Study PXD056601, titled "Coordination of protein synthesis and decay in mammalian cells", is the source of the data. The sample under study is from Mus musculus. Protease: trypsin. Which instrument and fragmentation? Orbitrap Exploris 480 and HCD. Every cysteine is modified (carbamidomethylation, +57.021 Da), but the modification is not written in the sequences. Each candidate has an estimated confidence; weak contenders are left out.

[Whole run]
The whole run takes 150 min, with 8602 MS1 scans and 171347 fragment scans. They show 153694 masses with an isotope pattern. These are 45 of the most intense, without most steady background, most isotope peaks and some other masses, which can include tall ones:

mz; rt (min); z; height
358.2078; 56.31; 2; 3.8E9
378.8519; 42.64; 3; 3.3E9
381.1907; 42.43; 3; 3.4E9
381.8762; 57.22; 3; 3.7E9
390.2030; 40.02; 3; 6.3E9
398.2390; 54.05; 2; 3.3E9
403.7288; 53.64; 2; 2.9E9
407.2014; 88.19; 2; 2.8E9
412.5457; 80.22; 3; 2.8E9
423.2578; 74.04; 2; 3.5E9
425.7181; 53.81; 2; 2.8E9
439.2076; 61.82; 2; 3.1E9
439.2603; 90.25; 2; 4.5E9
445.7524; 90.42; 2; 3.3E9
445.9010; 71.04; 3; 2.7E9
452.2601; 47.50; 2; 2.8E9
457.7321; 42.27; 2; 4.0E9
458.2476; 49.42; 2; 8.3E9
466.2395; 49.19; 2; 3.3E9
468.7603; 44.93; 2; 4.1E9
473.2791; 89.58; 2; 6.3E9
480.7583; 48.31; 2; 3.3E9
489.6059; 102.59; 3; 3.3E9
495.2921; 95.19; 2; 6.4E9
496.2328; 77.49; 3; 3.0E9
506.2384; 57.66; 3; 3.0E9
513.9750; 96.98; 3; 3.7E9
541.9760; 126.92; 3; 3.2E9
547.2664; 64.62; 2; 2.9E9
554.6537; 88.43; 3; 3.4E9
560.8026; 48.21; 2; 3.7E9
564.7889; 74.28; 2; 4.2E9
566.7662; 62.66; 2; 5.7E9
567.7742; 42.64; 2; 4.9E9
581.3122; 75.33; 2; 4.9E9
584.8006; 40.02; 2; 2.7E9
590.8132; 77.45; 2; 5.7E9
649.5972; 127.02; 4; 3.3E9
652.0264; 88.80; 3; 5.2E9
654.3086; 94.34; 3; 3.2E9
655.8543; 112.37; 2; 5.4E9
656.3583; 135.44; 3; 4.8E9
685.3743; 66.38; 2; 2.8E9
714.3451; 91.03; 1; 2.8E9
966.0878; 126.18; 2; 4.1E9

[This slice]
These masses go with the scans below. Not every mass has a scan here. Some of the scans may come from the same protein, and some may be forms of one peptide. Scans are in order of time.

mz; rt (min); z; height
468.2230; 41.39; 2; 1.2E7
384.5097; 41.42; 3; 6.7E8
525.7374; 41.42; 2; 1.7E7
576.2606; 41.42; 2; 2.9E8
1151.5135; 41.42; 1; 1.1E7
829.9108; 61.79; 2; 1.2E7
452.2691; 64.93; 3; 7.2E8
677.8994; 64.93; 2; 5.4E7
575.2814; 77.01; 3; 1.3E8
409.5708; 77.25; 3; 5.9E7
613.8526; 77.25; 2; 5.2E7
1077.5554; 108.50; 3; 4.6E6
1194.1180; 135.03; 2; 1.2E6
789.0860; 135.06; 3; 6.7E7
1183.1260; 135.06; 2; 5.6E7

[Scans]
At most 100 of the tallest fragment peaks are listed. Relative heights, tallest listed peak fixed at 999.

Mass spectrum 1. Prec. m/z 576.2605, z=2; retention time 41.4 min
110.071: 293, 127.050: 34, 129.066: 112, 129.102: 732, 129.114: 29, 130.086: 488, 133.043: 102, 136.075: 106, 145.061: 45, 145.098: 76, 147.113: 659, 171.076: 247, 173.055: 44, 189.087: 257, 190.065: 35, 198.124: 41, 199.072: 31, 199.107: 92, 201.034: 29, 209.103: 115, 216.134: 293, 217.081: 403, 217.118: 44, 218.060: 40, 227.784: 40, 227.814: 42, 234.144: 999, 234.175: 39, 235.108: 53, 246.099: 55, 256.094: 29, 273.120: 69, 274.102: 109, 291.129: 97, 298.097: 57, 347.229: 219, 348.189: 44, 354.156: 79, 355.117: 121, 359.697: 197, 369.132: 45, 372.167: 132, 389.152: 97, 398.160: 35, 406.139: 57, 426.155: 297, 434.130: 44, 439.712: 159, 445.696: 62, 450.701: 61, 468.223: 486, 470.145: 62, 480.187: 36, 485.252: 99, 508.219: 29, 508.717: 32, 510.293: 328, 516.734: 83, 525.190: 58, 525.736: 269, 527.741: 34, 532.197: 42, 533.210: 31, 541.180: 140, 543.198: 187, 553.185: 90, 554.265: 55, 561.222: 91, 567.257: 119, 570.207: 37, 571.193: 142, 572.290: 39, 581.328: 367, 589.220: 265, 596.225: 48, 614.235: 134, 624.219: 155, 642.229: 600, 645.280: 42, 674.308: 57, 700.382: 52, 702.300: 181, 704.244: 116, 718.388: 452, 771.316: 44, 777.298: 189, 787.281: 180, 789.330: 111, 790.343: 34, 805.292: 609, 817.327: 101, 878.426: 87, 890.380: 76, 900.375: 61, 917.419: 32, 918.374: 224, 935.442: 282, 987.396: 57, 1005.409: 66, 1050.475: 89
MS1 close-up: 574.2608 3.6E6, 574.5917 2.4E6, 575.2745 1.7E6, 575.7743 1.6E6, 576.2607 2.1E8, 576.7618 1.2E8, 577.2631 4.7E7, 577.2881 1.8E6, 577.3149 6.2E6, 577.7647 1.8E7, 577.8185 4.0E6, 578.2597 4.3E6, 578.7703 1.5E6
Rank 1: TDGCHAYLSK
Confidence: secure
Close rivals: -
Ions assigned: imm H 110.071, y1-H2O 129.102, y1-NH3 130.086, imm C(cam) 133.043, imm Y 136.075, internal DG-CO 145.061, y1 147.113, internal DG 173.055, a2 189.087, internal GC-CO 190.065, b2-H2O 199.072, internal HA 209.103, y2-H2O 216.134, b2 217.081, y2-NH3 217.118, internal GC 218.060, y2 234.144, internal AY 235.108, b3-H2O 256.094, b3 274.102, internal CH 298.097, y3 347.229, internal AYL 348.189, internal GCH 355.117, y6^2 359.697, internal CHA 369.132, internal HAY 372.167, a4 406.139, internal GCHA 426.155, b4 434.130, y7^2 439.712, y8^2 468.223, internal DGCH 470.145, internal HAYL 485.252, y4 510.293, y9-H2O^2 516.734, y9^2 525.736, internal CHAY 532.197, a5 543.198, b5-H2O 553.185, precursor-H2O^2 567.257, b5 571.193, y5 581.328, a6 614.235, b6-H2O 624.219, b6 642.229, y6-H2O 700.382, y6 718.388, a7 777.298, b7-H2O 787.281, b7 805.292, y7 878.426, a8 890.380, b8 918.374, y8 935.442, b9-H2O 987.396, b9 1005.409, y9 1050.475

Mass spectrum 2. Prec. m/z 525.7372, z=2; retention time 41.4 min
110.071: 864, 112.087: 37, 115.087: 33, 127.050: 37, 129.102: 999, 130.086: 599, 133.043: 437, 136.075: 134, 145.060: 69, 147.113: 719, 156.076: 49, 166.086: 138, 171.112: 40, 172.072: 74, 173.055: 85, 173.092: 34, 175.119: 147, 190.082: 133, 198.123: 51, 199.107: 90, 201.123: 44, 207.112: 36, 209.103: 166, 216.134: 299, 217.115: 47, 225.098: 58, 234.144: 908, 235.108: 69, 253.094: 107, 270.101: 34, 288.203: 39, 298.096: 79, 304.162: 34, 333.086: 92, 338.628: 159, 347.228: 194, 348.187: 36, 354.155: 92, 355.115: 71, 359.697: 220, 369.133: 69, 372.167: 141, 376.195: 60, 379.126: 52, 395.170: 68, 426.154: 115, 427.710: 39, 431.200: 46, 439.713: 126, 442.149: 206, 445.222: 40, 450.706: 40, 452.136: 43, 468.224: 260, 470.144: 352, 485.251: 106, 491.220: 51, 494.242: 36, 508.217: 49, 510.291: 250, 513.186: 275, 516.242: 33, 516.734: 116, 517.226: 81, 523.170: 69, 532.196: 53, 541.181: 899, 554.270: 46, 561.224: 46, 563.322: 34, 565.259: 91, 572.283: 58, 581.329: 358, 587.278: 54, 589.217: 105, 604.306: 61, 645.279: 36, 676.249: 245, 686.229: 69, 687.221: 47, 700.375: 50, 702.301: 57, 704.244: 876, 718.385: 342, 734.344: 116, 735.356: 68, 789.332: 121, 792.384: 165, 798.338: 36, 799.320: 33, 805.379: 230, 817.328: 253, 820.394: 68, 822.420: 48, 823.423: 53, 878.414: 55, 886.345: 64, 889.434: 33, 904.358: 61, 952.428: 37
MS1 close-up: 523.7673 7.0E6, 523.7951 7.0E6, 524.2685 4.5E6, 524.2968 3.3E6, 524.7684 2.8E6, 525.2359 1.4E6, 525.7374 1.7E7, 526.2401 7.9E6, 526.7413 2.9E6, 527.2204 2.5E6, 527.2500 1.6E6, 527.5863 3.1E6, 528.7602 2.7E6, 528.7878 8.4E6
Against scan 1, this peptide measures about 101.05 Da lighter. The two peak together, so the shorter may have broken off the longer in the ion source. Shared peaks include that scan's y3, y4, y5, y6, y6^2, y7, y7^2 and y8^2. Shifted by that mass: that scan's b3 to 173.055 (b2 here), b4 to 333.086 (b3 here), b5 to 470.144 (b4 here), b6 to 541.181 (b5 here), b7 to 704.244 (b6 here).
Rank 1: DGCHAYLSK
Confidence: secure
Close rivals: -
Ions assigned: imm H 110.071, y1-H2O 129.102, y1-NH3 130.086, imm C(cam) 133.043, imm Y 136.075, a2 145.060, y1 147.113, b2 173.055, internal LS 201.123, internal AY-CO 207.112, internal HA 209.103, y2-H2O 216.134, y2-NH3 217.115, y2 234.144, internal AY 235.108, internal CH-CO 270.101, internal CH 298.096, b3 333.086, y3 347.228, internal GCH 355.115, y6^2 359.697, internal CHA 369.133, internal HAY 372.167, internal GCHA 426.154, y7-NH3^2 431.200, y7^2 439.713, a4 442.149, b4-H2O 452.136, y8^2 468.224, b4 470.144, internal HAYL 485.251, y4 510.291, a5 513.186, precursor-H2O^2 516.734, precursor-NH3^2 517.226, b5-H2O 523.170, internal CHAY 532.196, b5 541.181, y5-H2O 563.322, y5 581.329, a6 676.249, b6-H2O 686.229, y6-H2O 700.375, b6 704.244, y6 718.385, a7 789.332, b7-H2O 799.320, b7 817.328, y7 878.414, b8-H2O 886.345, b8 904.358

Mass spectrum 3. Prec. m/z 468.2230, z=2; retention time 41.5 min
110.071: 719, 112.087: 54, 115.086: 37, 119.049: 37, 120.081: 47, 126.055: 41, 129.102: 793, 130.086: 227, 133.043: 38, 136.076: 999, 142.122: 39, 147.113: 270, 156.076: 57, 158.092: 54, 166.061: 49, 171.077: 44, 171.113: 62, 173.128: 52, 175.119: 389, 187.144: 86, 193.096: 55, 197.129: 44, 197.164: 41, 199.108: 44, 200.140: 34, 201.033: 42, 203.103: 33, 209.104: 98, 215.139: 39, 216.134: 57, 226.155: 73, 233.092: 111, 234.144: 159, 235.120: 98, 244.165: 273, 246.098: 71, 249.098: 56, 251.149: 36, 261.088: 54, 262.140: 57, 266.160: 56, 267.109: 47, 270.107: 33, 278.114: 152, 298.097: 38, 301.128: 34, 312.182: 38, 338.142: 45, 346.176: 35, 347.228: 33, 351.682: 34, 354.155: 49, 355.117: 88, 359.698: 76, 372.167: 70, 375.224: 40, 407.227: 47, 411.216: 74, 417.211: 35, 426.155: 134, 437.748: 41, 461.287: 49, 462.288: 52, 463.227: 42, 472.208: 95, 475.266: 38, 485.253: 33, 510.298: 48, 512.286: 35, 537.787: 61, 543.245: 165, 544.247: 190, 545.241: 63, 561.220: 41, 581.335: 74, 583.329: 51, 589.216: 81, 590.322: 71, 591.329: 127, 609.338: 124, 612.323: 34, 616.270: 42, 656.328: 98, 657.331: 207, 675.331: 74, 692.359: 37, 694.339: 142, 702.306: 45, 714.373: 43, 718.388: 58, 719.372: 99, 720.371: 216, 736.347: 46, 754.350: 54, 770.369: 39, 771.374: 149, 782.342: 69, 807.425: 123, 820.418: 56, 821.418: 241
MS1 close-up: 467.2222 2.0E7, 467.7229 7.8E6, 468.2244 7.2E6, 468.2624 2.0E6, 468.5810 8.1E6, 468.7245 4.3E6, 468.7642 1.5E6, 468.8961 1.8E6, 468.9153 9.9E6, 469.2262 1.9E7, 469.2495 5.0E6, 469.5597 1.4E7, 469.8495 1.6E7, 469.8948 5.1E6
Compared with scan 2, the neutral mass is about 115.03 Da lighter. The two peak together, so the shorter may have broken off the longer in the ion source. Recurring here: that scan's y1, y2, y3, y4, y5, y6 and y6^2. Moved by the same mass: that scan's b4 to 355.117 (b3 here), b5 to 426.155 (b4 here), b6 to 589.216 (b5 here), b7 to 702.306 (b6 here).
Rank 1: GCHAYLSK
Confidence: secure
Close rivals: -
Ions assigned: imm H 110.071, y1-H2O 129.102, y1-NH3 130.086, imm C(cam) 133.043, imm Y 136.076, y1 147.113, y2-H2O 216.134, y2 234.144, y3 347.228, b3 355.117, y6^2 359.698, internal HAY 372.167, b4 426.155, internal HAYL 485.253, y4 510.298, a5 561.220, y5 581.335, b5 589.216, b6 702.306, y6 718.388

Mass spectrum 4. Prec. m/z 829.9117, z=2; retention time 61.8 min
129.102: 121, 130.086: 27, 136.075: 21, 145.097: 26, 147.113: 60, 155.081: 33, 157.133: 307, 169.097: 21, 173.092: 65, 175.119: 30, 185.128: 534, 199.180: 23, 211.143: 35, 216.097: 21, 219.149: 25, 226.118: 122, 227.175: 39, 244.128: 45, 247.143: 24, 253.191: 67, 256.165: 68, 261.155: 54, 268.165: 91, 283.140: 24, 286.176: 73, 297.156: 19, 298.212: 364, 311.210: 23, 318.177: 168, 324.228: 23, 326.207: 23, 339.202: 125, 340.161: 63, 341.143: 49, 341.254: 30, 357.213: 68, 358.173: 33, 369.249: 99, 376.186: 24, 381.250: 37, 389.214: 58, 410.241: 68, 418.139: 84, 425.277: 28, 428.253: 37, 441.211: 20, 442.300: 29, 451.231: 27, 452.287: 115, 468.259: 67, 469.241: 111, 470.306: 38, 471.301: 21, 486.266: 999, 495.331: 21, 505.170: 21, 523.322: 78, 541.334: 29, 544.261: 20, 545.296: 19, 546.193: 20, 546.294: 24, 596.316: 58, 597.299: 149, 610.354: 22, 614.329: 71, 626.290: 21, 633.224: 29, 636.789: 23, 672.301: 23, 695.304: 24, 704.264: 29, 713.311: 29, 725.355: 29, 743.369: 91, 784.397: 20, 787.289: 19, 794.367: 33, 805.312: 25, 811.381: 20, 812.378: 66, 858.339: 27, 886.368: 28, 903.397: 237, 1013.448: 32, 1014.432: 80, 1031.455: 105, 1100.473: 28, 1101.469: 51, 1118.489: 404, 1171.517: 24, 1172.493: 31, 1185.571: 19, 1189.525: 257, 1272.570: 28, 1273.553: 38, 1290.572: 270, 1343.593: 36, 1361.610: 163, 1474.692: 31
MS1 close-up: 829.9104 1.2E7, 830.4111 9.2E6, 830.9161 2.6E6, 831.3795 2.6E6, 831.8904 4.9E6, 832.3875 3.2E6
Rank 1: ALLATASQCQ(+0.98)QPAGNK
Confidence: secure
Close rivals: -
Ions assigned: y1-H2O 129.102, y1-NH3 130.086, internal AT-CO 145.097, y1 147.113, internal AT-H2O 155.081, a2 157.133, internal PA 169.097, internal AT 173.092, b2 185.128, internal LL-CO 199.180, internal SQ 216.097, internal QP 226.118, internal LL 227.175, y2-NH3 244.128, y2 261.155, internal LAT-H2O 268.165, internal LAT 286.176, internal QPA 297.156, b3 298.212, y3 318.177, internal PAGN 340.161, a4 341.254, internal LATA 357.213, b4 369.249, y4 389.214, internal QCQ(+0.98) 418.139, b5-H2O 452.287, y5-NH3 469.241, y5 486.266, internal SQCQ(+0.98) 505.170, b6-H2O 523.322, b6 541.334, internal QCQ(+0.98)Q 546.193, y6-NH3 597.299, b7-H2O 610.354, y6 614.329, y12-H2O^2 636.789, y13-H2O^2 672.301, y7 743.369, y8-NH3 886.368, y8 903.397, y9-NH3 1014.432, y9 1031.455, y10-H2O 1100.473, y10-NH3 1101.469, y10 1118.489, y11-H2O 1171.517, y11-NH3 1172.493, y11 1189.525, y12-H2O 1272.570, y12-NH3 1273.553, y12 1290.572, y13-H2O 1343.593, y13 1361.610, y14 1474.692

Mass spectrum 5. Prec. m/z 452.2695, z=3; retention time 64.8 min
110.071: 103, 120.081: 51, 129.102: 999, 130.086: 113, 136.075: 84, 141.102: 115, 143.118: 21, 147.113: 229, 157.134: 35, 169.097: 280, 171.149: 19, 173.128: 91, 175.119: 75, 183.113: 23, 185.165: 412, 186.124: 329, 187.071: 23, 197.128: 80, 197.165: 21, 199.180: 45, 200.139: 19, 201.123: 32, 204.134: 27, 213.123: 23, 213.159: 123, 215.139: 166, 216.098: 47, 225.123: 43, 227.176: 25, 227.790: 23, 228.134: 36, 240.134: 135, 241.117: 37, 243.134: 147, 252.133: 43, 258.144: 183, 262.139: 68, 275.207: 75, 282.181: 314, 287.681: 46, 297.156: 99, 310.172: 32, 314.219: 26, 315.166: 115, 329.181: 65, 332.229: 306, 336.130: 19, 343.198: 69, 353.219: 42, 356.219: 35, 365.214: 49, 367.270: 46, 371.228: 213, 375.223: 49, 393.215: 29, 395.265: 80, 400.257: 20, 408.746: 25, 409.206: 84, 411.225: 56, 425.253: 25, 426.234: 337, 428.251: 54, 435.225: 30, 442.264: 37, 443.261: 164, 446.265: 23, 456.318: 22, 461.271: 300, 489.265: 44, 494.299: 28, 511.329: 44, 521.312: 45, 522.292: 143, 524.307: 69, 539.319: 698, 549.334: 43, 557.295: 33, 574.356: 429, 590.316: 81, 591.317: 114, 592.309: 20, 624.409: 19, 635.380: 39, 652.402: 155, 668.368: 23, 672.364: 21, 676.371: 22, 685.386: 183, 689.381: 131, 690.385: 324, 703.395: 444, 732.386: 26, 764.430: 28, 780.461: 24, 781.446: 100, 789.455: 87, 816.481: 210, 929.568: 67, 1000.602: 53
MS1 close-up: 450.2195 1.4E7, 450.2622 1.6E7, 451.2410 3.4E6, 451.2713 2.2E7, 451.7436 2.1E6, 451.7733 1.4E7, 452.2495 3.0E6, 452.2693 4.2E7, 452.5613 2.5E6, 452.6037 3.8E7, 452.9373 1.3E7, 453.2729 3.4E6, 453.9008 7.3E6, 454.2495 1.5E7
Rank 1: KEPALLELEGKK
Confidence: secure
Close rivals: -
Ions assigned: y1-H2O 129.102, y1-NH3 130.086, y1 147.113, b3-H2O^2 169.097, internal GK 186.124, internal EG 187.071, internal LL-CO 199.180, internal LE-CO 215.139, internal LE-H2O 225.123, internal LL 227.176, b2-H2O 240.134, b2-NH3 241.117, internal LE 243.134, b2 258.144, y2 275.207, internal PAL 282.181, y5^2 287.681, internal EGK-H2O 297.156, y3-H2O 314.219, internal EGK 315.166, y3 332.229, y6-H2O^2 343.198, internal LLE 356.219, internal PALL 395.265, y7^2 408.746, b4-NH3 409.206, internal EPAL 411.225, b4 426.234, internal LEGK 428.251, y4-H2O 443.261, precursor-H2O^3 446.265, y4 461.271, b5-H2O 521.312, b5-NH3 522.292, internal PALLE 524.307, b5 539.319, y10^2 549.334, y5 574.356, a6 624.409, b6-NH3 635.380, b6 652.402, y6-H2O 685.386, y6 703.395, b7 781.446, y7 816.481, y8 929.568, y9 1000.602
Probable co-eluting peptide: LVVTNLDK, 2+, precursor 451.27. Ions: b2 213.159, y2 262.139, y3 375.223, y4 489.265, y5 590.316, y6 689.381

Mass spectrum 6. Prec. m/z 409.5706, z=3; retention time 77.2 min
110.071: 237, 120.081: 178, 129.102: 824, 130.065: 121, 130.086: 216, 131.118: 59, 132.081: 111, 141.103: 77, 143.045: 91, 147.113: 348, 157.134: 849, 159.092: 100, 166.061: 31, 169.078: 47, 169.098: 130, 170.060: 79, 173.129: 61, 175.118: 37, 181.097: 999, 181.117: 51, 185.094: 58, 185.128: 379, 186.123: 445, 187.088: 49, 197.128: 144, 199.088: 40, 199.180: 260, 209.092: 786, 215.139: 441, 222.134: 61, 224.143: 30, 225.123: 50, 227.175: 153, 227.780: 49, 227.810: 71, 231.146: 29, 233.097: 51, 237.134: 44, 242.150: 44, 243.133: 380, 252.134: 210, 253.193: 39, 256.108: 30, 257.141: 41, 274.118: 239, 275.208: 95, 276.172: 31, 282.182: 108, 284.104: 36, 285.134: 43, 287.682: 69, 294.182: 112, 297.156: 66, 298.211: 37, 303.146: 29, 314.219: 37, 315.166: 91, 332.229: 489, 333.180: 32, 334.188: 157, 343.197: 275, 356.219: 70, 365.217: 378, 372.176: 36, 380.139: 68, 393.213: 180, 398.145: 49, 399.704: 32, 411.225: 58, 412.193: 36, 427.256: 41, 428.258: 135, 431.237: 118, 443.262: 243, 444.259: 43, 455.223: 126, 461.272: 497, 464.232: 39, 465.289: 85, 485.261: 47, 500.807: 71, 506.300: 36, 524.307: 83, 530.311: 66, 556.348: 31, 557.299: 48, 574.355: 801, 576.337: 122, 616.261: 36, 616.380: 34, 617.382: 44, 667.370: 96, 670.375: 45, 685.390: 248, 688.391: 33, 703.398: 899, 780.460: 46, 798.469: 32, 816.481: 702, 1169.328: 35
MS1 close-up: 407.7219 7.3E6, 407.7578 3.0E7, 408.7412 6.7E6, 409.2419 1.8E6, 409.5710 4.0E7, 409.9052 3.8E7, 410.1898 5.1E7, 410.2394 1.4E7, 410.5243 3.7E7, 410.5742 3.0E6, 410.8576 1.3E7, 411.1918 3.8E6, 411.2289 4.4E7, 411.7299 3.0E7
Against scan 5, this peptide measures about 128.10 Da lighter. Shared peaks include that scan's y1, y2, y3, y4, y5, y5^2, y6 and y7. Moved by the same mass: scan 5's b5 to 411.225 (b4 here), b6 to 524.307 (b5 here).
Rank 1: EPALLELEGKK
Confidence: secure
Close rivals: -
Ions assigned: y1-H2O 129.102, y1-NH3 130.086, y1 147.113, b2-H2O 209.092, y4-H2O^2 222.134, y2 275.208, internal PAL 282.182, y5^2 287.682, internal EGK-H2O 297.156, internal ALL 298.211, y3-H2O 314.219, internal EGK 315.166, y3 332.229, y6-H2O^2 343.197, internal LLE 356.219, internal ELE 372.176, b4-H2O 393.213, b4 411.225, internal ALLE 427.256, y4-H2O 443.262, y4 461.272, y8^2 465.289, internal LELE 485.261, y9^2 500.807, b5-H2O 506.300, b5 524.307, y5-H2O 556.348, y5 574.355, y6-H2O 685.390, y6 703.398, y7-H2O 798.469, y7 816.481

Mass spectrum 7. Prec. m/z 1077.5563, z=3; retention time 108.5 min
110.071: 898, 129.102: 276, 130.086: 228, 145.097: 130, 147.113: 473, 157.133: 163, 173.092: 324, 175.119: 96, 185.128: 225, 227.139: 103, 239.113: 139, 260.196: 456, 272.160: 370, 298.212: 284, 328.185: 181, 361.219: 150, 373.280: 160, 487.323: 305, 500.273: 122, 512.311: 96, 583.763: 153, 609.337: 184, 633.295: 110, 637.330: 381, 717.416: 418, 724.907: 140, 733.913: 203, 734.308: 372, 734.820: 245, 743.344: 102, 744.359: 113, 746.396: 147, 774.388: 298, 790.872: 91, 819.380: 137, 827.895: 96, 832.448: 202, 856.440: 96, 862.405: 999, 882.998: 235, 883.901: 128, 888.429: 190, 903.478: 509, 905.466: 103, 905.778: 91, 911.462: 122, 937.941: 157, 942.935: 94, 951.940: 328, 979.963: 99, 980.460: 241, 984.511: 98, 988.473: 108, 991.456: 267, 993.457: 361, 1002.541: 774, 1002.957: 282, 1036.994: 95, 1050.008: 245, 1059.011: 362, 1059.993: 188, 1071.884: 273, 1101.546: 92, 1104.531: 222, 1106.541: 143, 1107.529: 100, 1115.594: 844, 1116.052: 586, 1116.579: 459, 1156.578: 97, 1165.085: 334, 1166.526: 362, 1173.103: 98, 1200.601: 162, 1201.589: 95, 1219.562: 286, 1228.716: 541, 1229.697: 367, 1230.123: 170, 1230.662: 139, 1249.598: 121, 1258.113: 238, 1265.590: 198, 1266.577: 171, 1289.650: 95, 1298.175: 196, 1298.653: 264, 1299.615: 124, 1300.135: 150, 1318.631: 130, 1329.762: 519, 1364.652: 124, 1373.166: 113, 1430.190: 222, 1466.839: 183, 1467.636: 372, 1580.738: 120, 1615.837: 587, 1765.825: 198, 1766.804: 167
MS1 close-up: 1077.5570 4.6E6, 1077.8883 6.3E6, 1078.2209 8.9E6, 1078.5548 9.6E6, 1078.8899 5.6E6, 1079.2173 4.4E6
Rank 1: none found
A peptide near this m/z would explain some peaks: TAVIDHHNYDVSDLGQHTLIVADTENLLK, 3+, precursor 1077.88. Ions: y1 147.113, b2 173.092, y2 260.196, b3 272.160, y3 373.280, y4 487.323, b5 500.273, b6 637.330, y6 717.416, b7 774.388, b8 888.429, y8 903.478, y9 1002.541, b10 1166.526, y11 1228.716, b11 1265.590, y12 1329.762, b14 1580.738, b16 1765.825

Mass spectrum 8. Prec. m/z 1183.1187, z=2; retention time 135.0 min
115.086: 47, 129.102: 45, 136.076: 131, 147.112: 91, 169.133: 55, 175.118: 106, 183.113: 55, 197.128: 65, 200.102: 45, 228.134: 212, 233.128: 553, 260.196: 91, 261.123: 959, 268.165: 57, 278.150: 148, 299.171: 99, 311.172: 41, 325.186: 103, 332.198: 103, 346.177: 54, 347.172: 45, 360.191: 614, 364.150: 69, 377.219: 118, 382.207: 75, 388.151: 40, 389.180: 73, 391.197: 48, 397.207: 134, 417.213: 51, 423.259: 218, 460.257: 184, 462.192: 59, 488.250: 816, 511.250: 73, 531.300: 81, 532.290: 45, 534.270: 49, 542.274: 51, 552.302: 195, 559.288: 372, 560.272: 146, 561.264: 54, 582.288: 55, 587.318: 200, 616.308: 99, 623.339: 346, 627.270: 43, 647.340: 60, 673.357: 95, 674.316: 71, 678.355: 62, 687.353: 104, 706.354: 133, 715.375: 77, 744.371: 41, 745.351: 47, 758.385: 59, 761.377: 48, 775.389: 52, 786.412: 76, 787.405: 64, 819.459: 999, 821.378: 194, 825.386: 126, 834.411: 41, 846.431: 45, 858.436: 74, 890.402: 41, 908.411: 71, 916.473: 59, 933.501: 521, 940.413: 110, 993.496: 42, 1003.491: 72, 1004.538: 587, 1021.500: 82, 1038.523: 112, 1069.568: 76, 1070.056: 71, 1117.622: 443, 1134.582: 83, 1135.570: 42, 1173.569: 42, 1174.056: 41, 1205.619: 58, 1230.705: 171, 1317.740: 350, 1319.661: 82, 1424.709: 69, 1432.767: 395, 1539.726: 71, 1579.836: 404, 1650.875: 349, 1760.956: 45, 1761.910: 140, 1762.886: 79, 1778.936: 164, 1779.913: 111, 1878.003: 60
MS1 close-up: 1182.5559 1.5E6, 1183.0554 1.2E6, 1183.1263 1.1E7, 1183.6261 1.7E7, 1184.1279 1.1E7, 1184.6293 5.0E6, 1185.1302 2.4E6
Rank 1: GAVPYVQAFDSLLANPVAEYLK
Confidence: secure
Close rivals: -
Ions assigned: y1-H2O 129.102, imm Y 136.076, y1 147.112, internal VP-CO 169.133, internal VP 197.128, internal QA 200.102, b3 228.134, internal PY-CO 233.128, y2 260.196, internal PY 261.123, internal AVP 268.165, internal VQA 299.171, internal NPV 311.172, b4 325.186, internal QAF 347.172, internal VPY 360.191, internal AEY 364.150, internal ANPV 382.207, internal YVQ 391.197, internal PVAE 397.207, y3 423.259, a5 460.257, b5 488.250, y4 552.302, internal PYVQA 559.288, internal PVAEY 560.272, b6 587.318, y5 623.339, internal PVAEYL 673.357, internal PYVQAF 706.354, b7 715.375, b8 786.412, y7 819.459, y9 1004.538, y19^2 1069.568, y10 1117.622, y11 1230.705, y12 1317.740, y14 1579.836, y15 1650.875, y16-NH3 1761.910, y16 1778.936, y17 1878.003

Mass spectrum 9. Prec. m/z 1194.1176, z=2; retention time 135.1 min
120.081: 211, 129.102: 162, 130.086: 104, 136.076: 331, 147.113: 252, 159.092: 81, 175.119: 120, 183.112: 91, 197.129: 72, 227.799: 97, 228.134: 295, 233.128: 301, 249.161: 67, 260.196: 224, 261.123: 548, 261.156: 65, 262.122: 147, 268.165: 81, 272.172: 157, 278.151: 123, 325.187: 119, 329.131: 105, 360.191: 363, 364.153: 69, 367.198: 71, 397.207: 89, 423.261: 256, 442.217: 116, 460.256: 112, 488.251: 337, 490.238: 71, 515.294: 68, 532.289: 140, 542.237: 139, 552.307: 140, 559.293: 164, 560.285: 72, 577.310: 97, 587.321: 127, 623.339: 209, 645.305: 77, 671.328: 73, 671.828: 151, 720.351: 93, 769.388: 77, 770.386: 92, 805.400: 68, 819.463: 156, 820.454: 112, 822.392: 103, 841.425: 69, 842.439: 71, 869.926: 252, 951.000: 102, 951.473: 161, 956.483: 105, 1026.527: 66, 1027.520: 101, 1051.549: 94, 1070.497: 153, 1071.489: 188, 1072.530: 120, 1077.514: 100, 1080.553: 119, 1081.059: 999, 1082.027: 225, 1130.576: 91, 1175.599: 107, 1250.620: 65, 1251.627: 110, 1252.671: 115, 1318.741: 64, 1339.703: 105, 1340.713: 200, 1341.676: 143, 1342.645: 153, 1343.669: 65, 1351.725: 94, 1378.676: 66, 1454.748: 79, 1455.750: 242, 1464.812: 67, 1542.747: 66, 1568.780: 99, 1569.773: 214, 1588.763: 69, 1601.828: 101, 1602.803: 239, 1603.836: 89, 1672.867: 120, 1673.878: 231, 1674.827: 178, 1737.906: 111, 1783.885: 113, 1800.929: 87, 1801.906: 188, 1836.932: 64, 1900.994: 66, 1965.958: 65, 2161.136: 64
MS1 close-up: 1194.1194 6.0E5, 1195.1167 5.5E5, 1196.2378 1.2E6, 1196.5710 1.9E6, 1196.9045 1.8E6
Rank 1: unknown

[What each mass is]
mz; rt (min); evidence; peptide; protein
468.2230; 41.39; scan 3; GCHAYLSK; Cap1
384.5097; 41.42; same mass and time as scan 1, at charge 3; TDGCHAYLSK; Cap1
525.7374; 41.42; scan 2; DGCHAYLSK; Cap1
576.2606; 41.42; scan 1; TDGCHAYLSK; Cap1
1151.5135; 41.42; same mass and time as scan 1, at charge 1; TDGCHAYLSK; Cap1
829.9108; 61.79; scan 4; ALLATASQCQ(+0.98)QPAGNK; Cap1
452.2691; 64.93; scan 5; KEPALLELEGKK; Cap1
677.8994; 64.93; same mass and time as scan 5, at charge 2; KEPALLELEGKK; Cap1
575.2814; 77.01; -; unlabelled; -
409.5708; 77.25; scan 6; EPALLELEGKK; Cap1
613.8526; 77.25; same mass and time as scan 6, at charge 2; EPALLELEGKK; Cap1
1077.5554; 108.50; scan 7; unlabelled; -
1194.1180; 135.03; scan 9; unlabelled; -
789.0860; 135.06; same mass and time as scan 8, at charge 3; GAVPYVQAFDSLLANPVAEYLK; Cap1
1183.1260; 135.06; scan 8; GAVPYVQAFDSLLANPVAEYLK; Cap1

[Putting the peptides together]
- Scans 1, 2, 3, 4, 5, 6 and 8: 7 peptides of Adenylyl cyclase-associated protein 1 (Cap1, P40124). These scans cover residues 38-59, 84-99, 316-327 and 412-421 of its 474 residues.